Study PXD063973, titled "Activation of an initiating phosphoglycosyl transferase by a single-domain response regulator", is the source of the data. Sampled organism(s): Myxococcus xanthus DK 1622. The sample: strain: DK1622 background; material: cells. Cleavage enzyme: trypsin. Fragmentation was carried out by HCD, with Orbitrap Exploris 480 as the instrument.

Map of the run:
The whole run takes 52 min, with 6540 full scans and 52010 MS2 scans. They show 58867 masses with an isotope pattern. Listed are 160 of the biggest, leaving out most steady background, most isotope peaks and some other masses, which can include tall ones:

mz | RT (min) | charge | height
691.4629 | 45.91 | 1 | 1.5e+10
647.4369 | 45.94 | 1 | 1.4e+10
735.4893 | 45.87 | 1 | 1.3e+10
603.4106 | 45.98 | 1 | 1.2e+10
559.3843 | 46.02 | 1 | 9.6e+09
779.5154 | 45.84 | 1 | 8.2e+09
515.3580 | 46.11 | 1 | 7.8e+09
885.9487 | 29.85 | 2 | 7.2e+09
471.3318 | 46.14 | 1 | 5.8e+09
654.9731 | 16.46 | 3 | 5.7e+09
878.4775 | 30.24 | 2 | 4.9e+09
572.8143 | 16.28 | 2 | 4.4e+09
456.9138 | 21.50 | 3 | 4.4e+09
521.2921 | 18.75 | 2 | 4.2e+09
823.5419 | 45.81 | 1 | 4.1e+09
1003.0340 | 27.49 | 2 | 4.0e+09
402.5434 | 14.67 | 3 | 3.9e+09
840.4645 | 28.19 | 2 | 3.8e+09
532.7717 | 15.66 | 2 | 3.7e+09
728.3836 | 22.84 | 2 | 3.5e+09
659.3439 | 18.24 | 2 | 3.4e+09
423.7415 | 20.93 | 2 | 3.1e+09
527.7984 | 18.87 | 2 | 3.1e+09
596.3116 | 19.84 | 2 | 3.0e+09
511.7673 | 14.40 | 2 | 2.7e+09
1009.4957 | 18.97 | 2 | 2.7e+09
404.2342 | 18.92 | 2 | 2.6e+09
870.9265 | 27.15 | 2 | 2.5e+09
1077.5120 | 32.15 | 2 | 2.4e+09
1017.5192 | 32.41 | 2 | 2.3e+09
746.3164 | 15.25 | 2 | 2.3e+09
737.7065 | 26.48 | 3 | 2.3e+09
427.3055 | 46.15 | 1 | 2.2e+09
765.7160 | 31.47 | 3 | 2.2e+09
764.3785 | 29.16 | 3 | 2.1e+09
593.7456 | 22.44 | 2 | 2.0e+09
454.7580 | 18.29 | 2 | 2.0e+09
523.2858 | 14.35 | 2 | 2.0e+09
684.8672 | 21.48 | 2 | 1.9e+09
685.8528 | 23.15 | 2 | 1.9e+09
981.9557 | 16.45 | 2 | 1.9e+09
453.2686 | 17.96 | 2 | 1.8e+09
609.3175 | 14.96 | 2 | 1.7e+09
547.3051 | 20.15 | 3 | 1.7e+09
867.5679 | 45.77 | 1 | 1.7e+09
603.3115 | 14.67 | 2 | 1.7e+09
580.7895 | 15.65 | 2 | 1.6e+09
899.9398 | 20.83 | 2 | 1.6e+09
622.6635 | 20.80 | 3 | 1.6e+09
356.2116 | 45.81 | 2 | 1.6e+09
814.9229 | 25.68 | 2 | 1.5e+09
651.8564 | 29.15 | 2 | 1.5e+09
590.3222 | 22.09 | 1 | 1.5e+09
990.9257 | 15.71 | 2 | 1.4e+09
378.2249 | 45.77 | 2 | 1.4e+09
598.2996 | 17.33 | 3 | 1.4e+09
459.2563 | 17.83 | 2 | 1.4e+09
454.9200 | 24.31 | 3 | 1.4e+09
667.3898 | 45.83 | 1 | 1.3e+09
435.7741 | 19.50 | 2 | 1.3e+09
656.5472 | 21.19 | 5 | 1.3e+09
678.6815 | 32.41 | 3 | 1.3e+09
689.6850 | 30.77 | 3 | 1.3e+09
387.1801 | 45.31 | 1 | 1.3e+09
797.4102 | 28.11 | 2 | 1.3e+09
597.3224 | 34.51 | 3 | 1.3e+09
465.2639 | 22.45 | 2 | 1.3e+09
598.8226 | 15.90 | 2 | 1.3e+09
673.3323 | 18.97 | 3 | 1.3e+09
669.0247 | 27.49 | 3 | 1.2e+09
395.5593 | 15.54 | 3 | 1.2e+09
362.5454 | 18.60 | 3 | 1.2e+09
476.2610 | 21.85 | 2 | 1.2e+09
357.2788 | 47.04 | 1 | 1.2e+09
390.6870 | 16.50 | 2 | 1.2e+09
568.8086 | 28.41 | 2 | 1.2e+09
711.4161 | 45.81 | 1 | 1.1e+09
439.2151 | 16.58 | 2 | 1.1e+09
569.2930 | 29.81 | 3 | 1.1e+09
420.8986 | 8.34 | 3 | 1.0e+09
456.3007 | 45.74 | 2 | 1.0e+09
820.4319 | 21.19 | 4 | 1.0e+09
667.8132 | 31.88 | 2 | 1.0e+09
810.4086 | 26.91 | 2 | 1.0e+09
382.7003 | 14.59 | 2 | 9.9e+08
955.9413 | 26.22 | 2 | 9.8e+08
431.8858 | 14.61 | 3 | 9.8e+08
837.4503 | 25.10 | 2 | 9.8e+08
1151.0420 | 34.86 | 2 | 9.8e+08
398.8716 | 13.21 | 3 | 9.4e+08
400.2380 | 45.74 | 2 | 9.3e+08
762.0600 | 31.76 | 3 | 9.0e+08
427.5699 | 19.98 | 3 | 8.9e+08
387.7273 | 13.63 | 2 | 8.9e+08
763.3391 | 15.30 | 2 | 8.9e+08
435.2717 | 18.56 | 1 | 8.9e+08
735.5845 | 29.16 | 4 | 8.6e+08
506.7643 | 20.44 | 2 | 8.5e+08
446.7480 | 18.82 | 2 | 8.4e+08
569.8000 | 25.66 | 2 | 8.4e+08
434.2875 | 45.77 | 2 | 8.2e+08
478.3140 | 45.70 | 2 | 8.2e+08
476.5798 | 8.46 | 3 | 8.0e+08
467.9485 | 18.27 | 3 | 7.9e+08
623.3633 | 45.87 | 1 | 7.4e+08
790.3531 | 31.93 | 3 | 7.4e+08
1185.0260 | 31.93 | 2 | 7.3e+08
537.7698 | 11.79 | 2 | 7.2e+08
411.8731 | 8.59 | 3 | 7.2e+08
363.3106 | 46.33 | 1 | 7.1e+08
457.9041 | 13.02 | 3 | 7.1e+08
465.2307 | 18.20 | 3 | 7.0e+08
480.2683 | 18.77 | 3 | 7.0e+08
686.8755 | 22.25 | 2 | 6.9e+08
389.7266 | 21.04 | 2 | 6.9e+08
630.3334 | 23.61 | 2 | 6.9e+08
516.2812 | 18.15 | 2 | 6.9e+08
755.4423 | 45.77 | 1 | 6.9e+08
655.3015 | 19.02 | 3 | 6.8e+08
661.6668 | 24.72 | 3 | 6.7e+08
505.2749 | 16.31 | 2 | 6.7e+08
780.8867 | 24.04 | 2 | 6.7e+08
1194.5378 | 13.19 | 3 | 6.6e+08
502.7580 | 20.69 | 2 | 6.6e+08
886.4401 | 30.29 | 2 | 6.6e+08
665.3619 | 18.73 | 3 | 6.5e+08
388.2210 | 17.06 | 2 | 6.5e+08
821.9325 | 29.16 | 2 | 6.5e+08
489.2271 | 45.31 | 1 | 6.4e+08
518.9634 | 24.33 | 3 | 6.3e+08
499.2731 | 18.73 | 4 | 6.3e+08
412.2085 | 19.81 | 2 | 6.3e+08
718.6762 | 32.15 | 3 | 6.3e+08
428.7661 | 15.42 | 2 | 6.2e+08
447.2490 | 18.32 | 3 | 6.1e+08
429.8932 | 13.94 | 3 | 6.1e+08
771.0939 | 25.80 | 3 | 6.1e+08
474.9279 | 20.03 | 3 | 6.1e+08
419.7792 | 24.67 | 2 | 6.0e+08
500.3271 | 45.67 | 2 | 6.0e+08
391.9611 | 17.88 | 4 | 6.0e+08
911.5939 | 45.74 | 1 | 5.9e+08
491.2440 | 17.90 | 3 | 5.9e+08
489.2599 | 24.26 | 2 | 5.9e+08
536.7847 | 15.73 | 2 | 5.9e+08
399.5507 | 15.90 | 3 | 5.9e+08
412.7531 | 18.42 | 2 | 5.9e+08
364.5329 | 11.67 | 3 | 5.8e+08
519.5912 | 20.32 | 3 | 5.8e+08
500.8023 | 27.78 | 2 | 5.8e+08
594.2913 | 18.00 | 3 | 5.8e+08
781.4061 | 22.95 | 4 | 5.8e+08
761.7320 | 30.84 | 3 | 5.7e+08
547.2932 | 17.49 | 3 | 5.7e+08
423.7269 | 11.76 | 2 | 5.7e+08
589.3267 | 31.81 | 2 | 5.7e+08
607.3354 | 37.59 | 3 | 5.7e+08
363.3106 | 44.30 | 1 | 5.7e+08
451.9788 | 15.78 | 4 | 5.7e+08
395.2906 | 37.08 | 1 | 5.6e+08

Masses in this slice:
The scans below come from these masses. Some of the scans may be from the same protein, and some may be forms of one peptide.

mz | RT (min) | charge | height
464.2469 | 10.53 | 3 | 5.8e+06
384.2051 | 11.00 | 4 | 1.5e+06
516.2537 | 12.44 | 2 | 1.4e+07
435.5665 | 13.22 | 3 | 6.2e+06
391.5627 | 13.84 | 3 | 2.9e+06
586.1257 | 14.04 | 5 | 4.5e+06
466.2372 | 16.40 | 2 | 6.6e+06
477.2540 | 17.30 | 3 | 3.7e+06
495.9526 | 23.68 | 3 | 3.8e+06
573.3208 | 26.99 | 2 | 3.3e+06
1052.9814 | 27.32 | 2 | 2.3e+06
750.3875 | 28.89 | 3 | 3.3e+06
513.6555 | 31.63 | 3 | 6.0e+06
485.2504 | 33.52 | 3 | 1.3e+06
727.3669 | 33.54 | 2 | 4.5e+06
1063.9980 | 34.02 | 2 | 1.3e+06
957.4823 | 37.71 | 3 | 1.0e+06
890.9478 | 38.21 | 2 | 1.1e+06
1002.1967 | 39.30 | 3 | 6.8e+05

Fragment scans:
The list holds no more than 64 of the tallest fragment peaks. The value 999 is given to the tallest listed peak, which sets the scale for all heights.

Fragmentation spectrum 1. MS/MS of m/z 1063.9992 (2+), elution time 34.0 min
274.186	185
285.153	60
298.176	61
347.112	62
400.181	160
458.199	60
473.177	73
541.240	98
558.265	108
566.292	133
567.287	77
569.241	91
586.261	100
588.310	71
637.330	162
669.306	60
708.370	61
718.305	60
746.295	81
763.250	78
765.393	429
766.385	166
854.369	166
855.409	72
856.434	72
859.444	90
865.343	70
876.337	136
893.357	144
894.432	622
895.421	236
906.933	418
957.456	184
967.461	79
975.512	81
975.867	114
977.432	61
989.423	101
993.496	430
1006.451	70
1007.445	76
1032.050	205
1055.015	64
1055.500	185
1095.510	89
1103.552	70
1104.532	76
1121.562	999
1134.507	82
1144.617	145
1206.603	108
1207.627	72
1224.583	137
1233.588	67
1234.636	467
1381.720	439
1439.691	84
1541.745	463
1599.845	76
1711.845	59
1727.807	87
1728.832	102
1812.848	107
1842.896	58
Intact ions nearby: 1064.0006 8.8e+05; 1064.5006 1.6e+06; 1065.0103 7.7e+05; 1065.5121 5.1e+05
Peptide: IGNDWC[+57.0215]FIQVEGAAYEVR
Assignment confidence: confident
Protein: DUF1285 domain-containing protein (MXAN_1440, Q1DCC6)
Labelled peaks:
274.186: y2
285.153: b3
400.181: b4
473.177: internal GNDW
558.265: a5
566.292: y4
569.241: b5-NH3
586.261: b5
637.330: y5
708.370: y6
746.295: b6
765.393: y7
855.409: y14-H2O++
876.337: b7-NH3
893.357: b7
894.432: y8
989.423: b8-NH3
993.496: y9
1006.451: b8
1007.445: y17++
1055.015: precursor-H2O++
1055.500: precursor-NH3++
1103.552: y10-H2O
1104.532: y10-NH3
1121.562: y10
1134.507: b9
1233.588: b10
1234.636: y11
1381.720: y12
1541.745: y13
1727.807: y14

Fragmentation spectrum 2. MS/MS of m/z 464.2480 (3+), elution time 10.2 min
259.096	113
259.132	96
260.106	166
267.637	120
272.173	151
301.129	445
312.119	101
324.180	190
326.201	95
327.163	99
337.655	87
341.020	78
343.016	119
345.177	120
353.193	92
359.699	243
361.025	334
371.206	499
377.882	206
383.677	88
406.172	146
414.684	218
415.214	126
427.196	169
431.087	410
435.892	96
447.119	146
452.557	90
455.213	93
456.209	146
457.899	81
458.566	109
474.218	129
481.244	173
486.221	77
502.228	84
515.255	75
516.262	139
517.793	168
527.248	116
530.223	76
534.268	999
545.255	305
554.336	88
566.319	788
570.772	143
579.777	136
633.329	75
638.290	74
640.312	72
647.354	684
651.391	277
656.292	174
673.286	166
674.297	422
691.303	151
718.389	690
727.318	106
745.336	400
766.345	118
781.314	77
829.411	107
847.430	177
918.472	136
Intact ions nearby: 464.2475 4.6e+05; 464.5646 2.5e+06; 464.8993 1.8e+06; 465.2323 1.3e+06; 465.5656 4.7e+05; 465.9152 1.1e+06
Peptide: MQPPTGQPPPGKR
Assignment confidence: possible
Protein: DUF1285 domain-containing protein (MXAN_1440, Q1DCC6), if the peptide is right
Labelled peaks:
260.106: b2
326.201: y6++
377.882: y11+++
458.566: precursor-NH3+++
517.793: y10++
554.336: y5
566.319: y11++
651.391: y6

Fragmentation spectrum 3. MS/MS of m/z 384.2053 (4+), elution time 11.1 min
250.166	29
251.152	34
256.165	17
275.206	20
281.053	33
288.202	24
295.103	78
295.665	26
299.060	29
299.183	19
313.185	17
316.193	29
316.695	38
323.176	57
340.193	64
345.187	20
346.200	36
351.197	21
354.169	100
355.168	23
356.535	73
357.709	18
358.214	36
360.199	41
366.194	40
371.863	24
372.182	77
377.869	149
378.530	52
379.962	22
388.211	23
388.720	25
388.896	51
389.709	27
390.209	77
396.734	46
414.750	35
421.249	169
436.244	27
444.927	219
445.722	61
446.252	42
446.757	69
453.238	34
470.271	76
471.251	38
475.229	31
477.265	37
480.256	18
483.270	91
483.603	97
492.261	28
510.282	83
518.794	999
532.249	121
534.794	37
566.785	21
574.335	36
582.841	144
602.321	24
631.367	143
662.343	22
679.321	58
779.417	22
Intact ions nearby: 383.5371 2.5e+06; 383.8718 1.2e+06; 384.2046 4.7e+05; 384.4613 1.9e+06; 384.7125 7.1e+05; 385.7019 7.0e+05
Peptide: no confident match

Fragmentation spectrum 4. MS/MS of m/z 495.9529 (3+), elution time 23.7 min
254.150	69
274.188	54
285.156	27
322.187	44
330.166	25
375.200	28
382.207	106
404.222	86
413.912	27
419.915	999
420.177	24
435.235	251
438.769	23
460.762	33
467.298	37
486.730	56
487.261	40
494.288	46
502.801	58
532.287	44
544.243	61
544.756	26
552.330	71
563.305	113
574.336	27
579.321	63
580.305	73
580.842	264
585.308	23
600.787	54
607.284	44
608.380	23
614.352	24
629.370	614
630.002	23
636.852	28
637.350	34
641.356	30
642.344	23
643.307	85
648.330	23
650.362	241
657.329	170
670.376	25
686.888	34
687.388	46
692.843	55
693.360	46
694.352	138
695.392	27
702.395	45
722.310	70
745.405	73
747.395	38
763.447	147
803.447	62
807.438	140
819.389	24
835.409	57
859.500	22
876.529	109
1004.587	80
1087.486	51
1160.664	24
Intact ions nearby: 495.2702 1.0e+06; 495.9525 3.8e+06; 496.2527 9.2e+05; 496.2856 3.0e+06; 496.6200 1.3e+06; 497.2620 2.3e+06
Peptide: LDPGVQLLSKPYR
Assignment confidence: confident
Protein: histidine kinase (MXAN_3879, Q1D5L4)
Labelled peaks:
254.150: internal PGV
285.156: internal GVQ
382.207: internal PGVQ
419.915: y11+++
435.235: y3
438.769: y7++
494.288: y8-NH3++
502.801: y8++
552.330: y9++
580.842: y10++
608.380: internal PGVQLL
629.370: y11++
650.362: y5
686.888: y12++
687.388: y12++ M+1
763.447: y6
859.500: y7-NH3
876.529: y7
1004.587: y8

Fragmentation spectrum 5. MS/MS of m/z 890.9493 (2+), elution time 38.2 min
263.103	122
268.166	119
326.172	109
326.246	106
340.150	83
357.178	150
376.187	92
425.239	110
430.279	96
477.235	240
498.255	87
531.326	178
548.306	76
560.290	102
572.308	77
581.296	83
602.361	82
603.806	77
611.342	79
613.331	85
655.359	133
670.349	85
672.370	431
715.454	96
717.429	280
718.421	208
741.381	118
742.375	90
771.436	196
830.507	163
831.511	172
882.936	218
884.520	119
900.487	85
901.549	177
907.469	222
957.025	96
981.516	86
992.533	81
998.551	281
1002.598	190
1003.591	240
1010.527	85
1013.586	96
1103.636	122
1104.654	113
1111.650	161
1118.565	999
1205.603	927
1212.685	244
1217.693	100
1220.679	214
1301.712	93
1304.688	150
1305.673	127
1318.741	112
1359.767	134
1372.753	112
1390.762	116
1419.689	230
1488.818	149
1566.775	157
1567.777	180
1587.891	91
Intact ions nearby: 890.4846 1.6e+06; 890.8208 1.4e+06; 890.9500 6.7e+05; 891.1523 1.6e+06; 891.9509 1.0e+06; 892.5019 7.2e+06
Peptide: TLFDVSPNPYMLLDR
Assignment confidence: probable
Protein: histidine kinase (MXAN_3879, Q1D5L4)
Labelled peaks:
376.187: internal LFD
477.235: b4
742.375: b7-H2O
907.469: y7
1118.565: y9
1205.603: y10
1304.688: y11
1419.689: y12
1566.775: y13
1567.777: y13 M+1
Probable second peptide in the scan: ELDQLAAPDTLLATNTTALSVTAIAR (3+), giving y4 430.279, y5 531.326, y7 717.429, b7 741.381, y8 830.507, y9 901.549, y10 1002.598, y11 1103.636, y12 1217.693, y13 1318.741

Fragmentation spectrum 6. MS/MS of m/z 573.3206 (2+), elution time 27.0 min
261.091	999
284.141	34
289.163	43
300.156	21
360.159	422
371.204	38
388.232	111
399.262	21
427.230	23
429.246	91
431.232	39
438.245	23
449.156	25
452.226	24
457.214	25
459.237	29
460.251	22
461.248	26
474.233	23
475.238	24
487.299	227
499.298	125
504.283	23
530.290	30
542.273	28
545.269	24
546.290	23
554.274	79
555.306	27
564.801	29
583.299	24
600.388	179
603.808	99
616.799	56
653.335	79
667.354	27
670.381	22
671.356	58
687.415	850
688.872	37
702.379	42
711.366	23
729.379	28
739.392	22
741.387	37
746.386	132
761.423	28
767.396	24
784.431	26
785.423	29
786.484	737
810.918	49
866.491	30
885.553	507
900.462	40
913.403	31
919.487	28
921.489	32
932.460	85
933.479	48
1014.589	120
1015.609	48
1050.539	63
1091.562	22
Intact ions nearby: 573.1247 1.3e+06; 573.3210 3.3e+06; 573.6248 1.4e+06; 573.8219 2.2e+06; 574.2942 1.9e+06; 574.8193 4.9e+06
Peptide: MEVVSLVVNR
Assignment confidence: confident
Protein: arsenite-transporting ATPase (agmR, Q1D068)
Labelled peaks:
261.091: b2
289.163: y2
360.159: b3
371.204: y3-NH3
388.232: y3
399.262: internal VVSL
487.299: y4
600.388: y5
687.415: y6
786.484: y7
885.553: y8
1014.589: y9

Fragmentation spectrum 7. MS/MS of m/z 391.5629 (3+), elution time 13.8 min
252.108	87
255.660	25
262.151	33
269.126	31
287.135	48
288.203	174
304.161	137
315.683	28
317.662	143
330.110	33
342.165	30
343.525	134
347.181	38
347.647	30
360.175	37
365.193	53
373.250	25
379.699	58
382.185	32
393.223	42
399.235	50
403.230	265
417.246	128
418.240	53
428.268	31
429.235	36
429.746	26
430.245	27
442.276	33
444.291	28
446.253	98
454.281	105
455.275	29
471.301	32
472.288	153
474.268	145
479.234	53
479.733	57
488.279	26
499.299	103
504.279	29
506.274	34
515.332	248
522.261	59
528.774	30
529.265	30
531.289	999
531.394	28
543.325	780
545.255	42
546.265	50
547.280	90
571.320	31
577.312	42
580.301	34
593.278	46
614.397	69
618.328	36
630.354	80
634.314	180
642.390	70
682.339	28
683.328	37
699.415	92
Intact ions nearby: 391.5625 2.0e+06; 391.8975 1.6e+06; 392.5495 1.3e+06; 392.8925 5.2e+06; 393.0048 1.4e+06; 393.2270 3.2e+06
Peptide: RLTTAVGAVER
Assignment confidence: confident
Protein: histidine kinase (MXAN_3879, Q1D5L4)
Labelled peaks:
287.135: y2-NH3
304.161: y2
315.683: y6++
403.230: y3
444.291: a4
454.281: b4-H2O
472.288: b4
474.268: y4
515.332: a5
531.289: y5
543.325: b5
614.397: a6
630.354: y6
642.390: b6
699.415: b7

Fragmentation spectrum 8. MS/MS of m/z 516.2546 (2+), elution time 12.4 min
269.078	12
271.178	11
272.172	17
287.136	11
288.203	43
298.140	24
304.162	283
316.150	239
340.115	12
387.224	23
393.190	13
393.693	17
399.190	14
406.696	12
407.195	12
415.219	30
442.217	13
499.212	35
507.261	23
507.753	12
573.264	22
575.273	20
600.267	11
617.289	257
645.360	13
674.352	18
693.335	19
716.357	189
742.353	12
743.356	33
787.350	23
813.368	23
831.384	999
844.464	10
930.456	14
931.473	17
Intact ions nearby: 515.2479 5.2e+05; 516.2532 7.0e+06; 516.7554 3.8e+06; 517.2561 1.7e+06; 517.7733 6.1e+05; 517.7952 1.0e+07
Peptide: TVDVTPDER
Assignment confidence: confident
Protein: DUF1285 domain-containing protein (MXAN_1440, Q1DCC6)
Labelled peaks:
287.136: y2-NH3
298.140: b3-H2O
304.162: y2
316.150: b3
387.224: a4
407.195: y7-H2O++
415.219: b4
499.212: y4-NH3
600.267: y5-NH3
617.289: y5
716.357: y6
813.368: y7-H2O
831.384: y7
930.456: y8

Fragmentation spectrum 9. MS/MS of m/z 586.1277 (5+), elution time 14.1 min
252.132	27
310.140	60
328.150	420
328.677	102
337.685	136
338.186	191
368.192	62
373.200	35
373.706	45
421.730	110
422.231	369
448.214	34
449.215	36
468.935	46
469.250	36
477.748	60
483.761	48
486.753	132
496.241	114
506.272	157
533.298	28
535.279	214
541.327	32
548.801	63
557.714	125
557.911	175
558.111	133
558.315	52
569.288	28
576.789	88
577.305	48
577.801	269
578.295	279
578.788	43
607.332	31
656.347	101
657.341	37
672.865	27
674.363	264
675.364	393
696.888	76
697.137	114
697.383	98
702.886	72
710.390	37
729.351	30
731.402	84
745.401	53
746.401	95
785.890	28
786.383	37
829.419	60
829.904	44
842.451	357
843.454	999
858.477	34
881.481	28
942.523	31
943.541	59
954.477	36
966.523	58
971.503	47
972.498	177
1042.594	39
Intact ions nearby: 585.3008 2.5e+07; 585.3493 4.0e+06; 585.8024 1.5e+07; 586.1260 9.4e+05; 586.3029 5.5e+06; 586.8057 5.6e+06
Peptide: not identified

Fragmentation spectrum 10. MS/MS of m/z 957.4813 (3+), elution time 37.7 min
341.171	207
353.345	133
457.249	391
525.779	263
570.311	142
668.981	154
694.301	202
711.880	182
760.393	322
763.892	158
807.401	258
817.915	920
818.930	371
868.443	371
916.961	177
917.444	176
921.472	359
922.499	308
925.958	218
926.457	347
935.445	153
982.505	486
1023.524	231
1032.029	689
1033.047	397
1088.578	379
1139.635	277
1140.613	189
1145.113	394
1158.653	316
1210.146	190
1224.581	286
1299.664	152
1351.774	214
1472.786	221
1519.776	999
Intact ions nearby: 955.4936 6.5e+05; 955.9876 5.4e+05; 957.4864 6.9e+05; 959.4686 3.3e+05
Peptide: SSNYELIVLDTPPTAHALDFLDAPNR isolated at M+1
Assignment confidence: probable
Protein: arsenite-transporting ATPase (agmR, Q1D068)
Labelled peaks:
457.249: y4
694.301: b6
760.393: y14-H2O++
807.401: b7
817.915: y15++
868.443: y16++
916.961: y17-H2O++
917.444: y17-NH3++
925.958: y17++
926.457: y17++ M+1
982.505: y18++
1023.524: y19-NH3++
1032.029: y19++
1088.578: y20++
1145.113: y21++
1519.776: y14-H2O

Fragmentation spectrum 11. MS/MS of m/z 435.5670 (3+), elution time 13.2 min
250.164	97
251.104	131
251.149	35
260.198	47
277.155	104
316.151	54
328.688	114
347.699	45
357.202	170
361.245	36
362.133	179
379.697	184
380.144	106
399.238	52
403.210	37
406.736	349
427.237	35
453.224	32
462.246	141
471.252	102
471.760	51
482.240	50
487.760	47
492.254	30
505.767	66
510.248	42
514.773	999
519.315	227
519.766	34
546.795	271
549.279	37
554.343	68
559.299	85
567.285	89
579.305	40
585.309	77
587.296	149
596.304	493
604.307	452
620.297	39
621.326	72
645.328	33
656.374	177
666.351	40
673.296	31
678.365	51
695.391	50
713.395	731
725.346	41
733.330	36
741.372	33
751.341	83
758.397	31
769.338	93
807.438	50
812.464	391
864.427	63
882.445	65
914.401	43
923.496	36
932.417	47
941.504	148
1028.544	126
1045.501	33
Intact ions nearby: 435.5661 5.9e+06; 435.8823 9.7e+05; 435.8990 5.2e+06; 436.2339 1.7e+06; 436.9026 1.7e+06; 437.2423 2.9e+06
Peptide: IYSEVGHGTTIK
Assignment confidence: confident
Protein: histidine kinase (MXAN_3879, Q1D5L4)
Labelled peaks:
251.104: internal YS
260.198: y2
277.155: b2
316.151: internal SEV
328.688: y6++
357.202: y7++
361.245: y3
362.133: internal YSE-H2O
380.144: internal YSE
406.736: y8++
471.252: y9++
505.767: y10-H2O++
514.773: y10++
519.315: y5
587.296: y11-H2O++
596.304: y11++
656.374: y6
695.391: y7-H2O
713.395: y7
812.464: y8
923.496: y9-H2O
941.504: y9
1028.544: y10
1045.501: b10

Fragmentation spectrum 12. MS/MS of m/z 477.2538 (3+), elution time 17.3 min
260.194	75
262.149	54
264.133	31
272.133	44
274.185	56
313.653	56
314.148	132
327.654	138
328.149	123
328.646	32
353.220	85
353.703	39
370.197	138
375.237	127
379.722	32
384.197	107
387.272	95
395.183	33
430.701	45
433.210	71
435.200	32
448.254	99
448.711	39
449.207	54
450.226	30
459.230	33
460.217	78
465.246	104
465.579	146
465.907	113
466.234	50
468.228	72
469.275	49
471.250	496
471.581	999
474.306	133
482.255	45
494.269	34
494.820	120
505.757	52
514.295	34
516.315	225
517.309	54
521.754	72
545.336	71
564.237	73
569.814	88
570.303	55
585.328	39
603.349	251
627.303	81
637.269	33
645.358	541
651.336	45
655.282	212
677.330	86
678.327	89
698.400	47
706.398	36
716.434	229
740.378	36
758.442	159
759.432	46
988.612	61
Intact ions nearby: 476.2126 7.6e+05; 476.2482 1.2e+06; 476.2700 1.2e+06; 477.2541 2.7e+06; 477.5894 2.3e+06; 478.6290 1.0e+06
Peptide: QYKDHLEELVR
Assignment confidence: confident
Protein: histidine kinase (MXAN_3879, Q1D5L4)
Labelled peaks:
264.133: a2
274.185: y2
327.654: b5-H2O++
328.149: b5-NH3++
379.722: y6++
384.197: b6-H2O++
387.272: y3
448.254: y7++
448.711: b7-H2O++
449.207: b7-NH3++
471.250: precursor-H2O+++
471.581: precursor-NH3+++
494.269: internal KDHL
516.315: y4
569.814: y9++
645.358: y5
651.336: y10++
655.282: b5-NH3
758.442: y6

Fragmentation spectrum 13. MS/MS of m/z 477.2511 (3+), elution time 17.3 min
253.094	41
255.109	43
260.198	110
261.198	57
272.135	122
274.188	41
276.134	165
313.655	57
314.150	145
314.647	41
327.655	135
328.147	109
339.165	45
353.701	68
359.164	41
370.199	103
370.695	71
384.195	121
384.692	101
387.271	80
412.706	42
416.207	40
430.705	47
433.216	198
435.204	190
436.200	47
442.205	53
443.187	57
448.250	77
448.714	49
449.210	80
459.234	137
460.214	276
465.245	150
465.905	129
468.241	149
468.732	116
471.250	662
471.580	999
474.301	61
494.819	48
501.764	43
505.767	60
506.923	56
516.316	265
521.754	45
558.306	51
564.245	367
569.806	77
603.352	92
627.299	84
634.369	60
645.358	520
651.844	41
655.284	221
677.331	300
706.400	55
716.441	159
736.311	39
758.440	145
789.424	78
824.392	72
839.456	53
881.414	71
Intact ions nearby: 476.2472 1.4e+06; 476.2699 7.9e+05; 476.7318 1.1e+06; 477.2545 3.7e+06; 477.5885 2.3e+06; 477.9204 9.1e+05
The same precursor as scan 12 and at about the same time. Recurring here: scan 12's y2, y3, y4, y5, y6, y7++ and y9++.
Peptide: QYKDHLEELVR
Assignment confidence: confident
Protein: histidine kinase (MXAN_3879, Q1D5L4)
Labelled peaks:
253.094: internal DH
274.188: y2
327.655: b5-H2O++
328.147: b5-NH3++
384.195: b6-H2O++
384.692: b6-NH3++
387.271: y3
448.250: y7++
448.714: b7-H2O++
449.210: b7-NH3++
471.250: precursor-H2O+++
471.580: precursor-NH3+++
505.767: y8++
516.316: y4
569.806: y9++
645.358: y5
655.284: b5-NH3
758.440: y6
Probable second peptide in the scan: AGFLEGC[+57.0215]AK (2+), giving b3 276.134, y4 435.204, y5 564.245, y6 677.331, y7 824.392, y8 881.414

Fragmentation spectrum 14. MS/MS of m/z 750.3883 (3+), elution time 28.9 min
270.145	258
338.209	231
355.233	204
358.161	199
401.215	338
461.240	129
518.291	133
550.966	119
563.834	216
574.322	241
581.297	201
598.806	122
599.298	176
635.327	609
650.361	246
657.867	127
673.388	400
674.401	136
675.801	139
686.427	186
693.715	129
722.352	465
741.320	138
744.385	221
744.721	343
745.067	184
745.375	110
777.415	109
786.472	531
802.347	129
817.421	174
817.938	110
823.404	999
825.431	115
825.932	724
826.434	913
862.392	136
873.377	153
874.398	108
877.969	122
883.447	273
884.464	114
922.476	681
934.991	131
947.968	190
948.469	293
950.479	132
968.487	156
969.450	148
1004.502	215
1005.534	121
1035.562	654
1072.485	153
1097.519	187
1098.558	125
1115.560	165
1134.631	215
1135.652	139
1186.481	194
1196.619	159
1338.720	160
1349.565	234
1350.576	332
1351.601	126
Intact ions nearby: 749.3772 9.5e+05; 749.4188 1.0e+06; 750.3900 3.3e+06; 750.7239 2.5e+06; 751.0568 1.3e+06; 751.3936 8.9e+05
Peptide: QLLEDPNTGFVLVTSPHPER
Assignment confidence: confident
Protein: arsenite-transporting ATPase (agmR, Q1D068)
Labelled peaks:
338.209: b3-NH3
355.233: b3
358.161: internal LED
401.215: y3
518.291: y9++
581.297: b5-H2O
599.298: b5
635.327: y5
722.352: y6
744.385: precursor-H2O+++
744.721: precursor-NH3+++
777.415: y14++
817.421: y15-NH3++
823.404: y7
825.932: y15++
826.434: y15++ M+1
883.447: y16++
922.476: y8
947.968: y17++
948.469: y17++ M+1
968.487: b9
1004.502: y18++
1035.562: y9
1097.519: b10-H2O
1134.631: y10
1338.720: y12

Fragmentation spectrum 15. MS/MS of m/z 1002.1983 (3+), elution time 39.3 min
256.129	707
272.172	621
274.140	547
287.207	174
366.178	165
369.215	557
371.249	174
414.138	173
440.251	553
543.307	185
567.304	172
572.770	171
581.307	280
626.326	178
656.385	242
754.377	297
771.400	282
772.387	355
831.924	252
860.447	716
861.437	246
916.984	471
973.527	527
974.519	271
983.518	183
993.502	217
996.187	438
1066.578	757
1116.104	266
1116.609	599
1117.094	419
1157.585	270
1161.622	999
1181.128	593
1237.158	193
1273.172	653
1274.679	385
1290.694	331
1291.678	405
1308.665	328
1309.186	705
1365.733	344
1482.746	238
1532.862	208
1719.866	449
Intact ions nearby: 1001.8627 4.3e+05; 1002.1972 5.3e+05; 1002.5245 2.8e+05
Peptide: unassigned

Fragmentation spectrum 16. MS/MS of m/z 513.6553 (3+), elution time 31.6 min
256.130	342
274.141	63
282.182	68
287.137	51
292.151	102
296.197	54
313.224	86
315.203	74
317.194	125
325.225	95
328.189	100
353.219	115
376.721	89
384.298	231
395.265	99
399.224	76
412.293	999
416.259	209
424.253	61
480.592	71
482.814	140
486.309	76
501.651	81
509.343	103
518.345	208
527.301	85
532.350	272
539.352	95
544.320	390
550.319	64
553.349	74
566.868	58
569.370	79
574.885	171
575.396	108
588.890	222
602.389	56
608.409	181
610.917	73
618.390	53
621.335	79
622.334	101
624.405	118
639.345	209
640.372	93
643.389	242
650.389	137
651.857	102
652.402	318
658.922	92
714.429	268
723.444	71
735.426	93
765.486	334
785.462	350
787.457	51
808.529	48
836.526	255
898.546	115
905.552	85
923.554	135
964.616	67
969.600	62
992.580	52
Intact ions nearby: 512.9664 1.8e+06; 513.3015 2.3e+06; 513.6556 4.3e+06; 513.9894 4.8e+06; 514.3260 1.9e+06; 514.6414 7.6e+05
Peptide: KLAVPVKLDVLASSV
Assignment confidence: confident
Protein: DUF1285 domain-containing protein (MXAN_1440, Q1DCC6)
Labelled peaks:
274.141: y3-H2O
292.151: y3
296.197: b3-NH3
313.224: b3
325.225: internal PVK
328.189: internal LDV
384.298: a4
395.265: b4-NH3
399.224: internal DVLA
412.293: b4
482.814: b9++
509.343: b5
532.350: b10++
588.890: b11++
608.409: b6
624.405: b12++
652.402: internal PVKLDV
658.922: b13-H2O++
964.616: b9
Probable second peptide in the scan: NTAPAIALAAVQVAAR (3+), giving b3 287.137, y3 317.194, y4 416.259, y5 544.320, b7 639.345, y6 643.389, y7 714.429, y8 785.462, y9 898.546

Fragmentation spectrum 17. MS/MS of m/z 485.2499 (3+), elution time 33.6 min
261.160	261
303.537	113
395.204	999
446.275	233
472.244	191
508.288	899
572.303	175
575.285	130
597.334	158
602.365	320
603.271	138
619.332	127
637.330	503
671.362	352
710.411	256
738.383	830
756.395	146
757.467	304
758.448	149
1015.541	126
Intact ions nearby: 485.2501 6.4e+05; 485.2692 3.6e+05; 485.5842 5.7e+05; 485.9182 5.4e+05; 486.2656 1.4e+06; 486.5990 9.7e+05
Peptide: ATAVEMLTELGYR
Assignment confidence: confident
Protein: histidine kinase (MXAN_3879, Q1D5L4)
Labelled peaks:
395.204: y3
472.244: b5
508.288: y4
575.285: a6
603.271: b6
619.332: y5-H2O
637.330: y5
738.383: y6

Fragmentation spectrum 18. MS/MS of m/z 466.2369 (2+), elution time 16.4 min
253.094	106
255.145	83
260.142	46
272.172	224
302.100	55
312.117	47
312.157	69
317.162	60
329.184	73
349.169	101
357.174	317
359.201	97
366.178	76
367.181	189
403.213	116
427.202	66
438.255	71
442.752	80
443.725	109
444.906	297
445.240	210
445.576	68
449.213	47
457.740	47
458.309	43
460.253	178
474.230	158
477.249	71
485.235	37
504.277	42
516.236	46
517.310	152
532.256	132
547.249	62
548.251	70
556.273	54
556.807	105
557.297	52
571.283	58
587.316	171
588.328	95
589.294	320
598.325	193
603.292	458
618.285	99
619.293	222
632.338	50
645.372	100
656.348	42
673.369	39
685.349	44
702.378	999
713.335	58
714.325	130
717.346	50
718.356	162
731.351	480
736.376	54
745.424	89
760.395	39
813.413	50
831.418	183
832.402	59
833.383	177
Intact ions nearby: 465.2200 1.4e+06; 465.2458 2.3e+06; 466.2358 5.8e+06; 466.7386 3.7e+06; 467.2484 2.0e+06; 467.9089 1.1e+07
Peptide: SLQAEMPR
Assignment confidence: confident
Protein: histidine kinase (MXAN_3879, Q1D5L4)
Labelled peaks:
255.145: y2-NH3
272.172: y2
312.157: b3-NH3
329.184: b3
357.174: y6-H2O++
366.178: y6++
403.213: y3
532.256: y4
603.292: y5
713.335: y6-H2O
714.325: y6-NH3
731.351: y6

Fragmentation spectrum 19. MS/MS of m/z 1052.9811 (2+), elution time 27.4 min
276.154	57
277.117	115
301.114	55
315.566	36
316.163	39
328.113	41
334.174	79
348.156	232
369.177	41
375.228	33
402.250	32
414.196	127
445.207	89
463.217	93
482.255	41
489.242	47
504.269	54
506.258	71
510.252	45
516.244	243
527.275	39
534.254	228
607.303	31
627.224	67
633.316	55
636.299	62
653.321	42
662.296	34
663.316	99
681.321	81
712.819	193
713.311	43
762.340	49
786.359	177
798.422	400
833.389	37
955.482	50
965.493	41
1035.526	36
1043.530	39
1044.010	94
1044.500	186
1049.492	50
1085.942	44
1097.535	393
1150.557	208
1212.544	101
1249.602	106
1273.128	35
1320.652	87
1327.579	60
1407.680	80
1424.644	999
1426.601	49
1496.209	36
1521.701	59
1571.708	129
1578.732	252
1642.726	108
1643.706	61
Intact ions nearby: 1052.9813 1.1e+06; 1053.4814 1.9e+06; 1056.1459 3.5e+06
Peptide: SVFEAFPDDPSDPNNANLR
Assignment confidence: confident
Protein: histidine kinase (MXAN_3879, Q1D5L4)
Labelled peaks:
277.117: internal FE
316.163: b3-H2O
328.113: internal PDD
334.174: b3
348.156: internal FEA
402.250: y3
445.207: b4-H2O
463.217: b4
506.258: a5
516.244: b5-H2O
534.254: b5
627.224: internal PDDPSD
663.316: b6-H2O
681.321: b6
712.819: y13++
786.359: y14++
798.422: y7
1097.535: y10
1212.544: y11
1327.579: y12
1424.644: y13
1571.708: y14
1642.726: y15

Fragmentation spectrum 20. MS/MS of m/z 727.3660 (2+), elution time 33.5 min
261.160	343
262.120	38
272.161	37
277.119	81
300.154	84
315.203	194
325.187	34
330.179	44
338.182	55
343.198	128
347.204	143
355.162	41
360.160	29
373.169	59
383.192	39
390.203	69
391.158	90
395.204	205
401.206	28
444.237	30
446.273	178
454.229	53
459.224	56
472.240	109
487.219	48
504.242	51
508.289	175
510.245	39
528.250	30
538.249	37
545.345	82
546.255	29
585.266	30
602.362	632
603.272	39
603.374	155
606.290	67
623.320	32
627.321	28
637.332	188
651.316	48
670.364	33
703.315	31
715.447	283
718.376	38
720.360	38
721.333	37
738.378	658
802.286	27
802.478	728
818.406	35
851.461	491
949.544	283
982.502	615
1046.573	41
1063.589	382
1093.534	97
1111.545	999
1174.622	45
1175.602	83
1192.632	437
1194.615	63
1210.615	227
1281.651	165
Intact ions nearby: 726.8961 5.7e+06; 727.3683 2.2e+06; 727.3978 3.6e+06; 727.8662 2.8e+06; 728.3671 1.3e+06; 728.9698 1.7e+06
The same neutral mass as scan 17, at another charge and at about the same time. Shared peaks include that scan's b5, y3, y4, y5 and y6.
Peptide: ATAVEMLTELGYR
Assignment confidence: probable
Protein: histidine kinase (MXAN_3879, Q1D5L4)
Labelled peaks:
272.161: internal TAV
300.154: internal AVE
315.203: a4
325.187: b4-H2O
338.182: y2
343.198: b4
360.160: internal VEM
395.204: y3
401.206: internal TAVE
454.229: b5-H2O
472.240: b5
508.289: y4
585.266: b6-H2O
637.332: y5
738.378: y6
851.461: y7
982.502: y8
1093.534: y9-H2O
1111.545: y9
1210.615: y10
1281.651: y11
Probable second peptide in the scan: LFENFSLGVVTAR (2+), giving b2 261.160, y3 347.204, b3 390.203, y4 446.273, b4 504.242, y5 545.345, y6 602.362, b5 651.316, y7 715.447, y8 802.478, y9 949.544, y10 1063.589, y11 1192.632

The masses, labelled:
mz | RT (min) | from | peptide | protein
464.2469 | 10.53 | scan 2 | MQPPTGQPPPGKR (only a guess) | DUF1285 domain-containing protein (Q1DCC6), if the peptide is right
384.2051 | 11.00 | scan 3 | no label | -
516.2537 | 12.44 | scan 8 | TVDVTPDER | DUF1285 domain-containing protein (Q1DCC6)
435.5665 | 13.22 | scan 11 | IYSEVGHGTTIK | histidine kinase (Q1D5L4)
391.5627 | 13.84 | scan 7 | RLTTAVGAVER | histidine kinase (Q1D5L4)
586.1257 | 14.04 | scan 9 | no label | -
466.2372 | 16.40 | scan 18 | SLQAEMPR | histidine kinase (Q1D5L4)
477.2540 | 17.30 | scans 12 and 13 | QYKDHLEELVR | histidine kinase (Q1D5L4)
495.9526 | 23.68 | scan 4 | LDPGVQLLSKPYR | histidine kinase (Q1D5L4)
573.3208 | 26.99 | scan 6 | MEVVSLVVNR | agmR
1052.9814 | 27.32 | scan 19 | SVFEAFPDDPSDPNNANLR | histidine kinase (Q1D5L4)
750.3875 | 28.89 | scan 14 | QLLEDPNTGFVLVTSPHPER | agmR
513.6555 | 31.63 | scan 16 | KLAVPVKLDVLASSV | DUF1285 domain-containing protein (Q1DCC6)
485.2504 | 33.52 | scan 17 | ATAVEMLTELGYR | histidine kinase (Q1D5L4)
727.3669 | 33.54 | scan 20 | ATAVEMLTELGYR | histidine kinase (Q1D5L4)
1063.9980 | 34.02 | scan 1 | IGNDWC[+57.0215]FIQVEGAAYEVR | DUF1285 domain-containing protein (Q1DCC6)
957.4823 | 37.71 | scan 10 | SSNYELIVLDTPPTAHALDFLDAPNR isolated at M+1 | agmR
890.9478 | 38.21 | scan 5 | TLFDVSPNPYMLLDR | histidine kinase (Q1D5L4)
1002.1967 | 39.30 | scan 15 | no label | -

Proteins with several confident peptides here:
- Scans 1, 8 and 16: 3 peptides of DUF1285 domain-containing protein (MXAN_1440, Q1DCC6). These scans cover residues 66-92 and 159-173 of its 173 residues. Scan 2 may belong here too.
- Scans 4, 5, 7, 11, 12, 13, 17, 18, 19 and 20: 8 peptides of histidine kinase (MXAN_3879, Q1D5L4). These scans cover residues 10-24, 50-68, 310-320, 387-397, 560-571, 577-584, 610-622 and 690-702 of its 862 residues.
- Scans 6, 10 and 14: 3 peptides of arsenite-transporting ATPase (agmR, Q1D068). These scans cover residues 145-170, 243-262 and 278-287 of its 371 residues.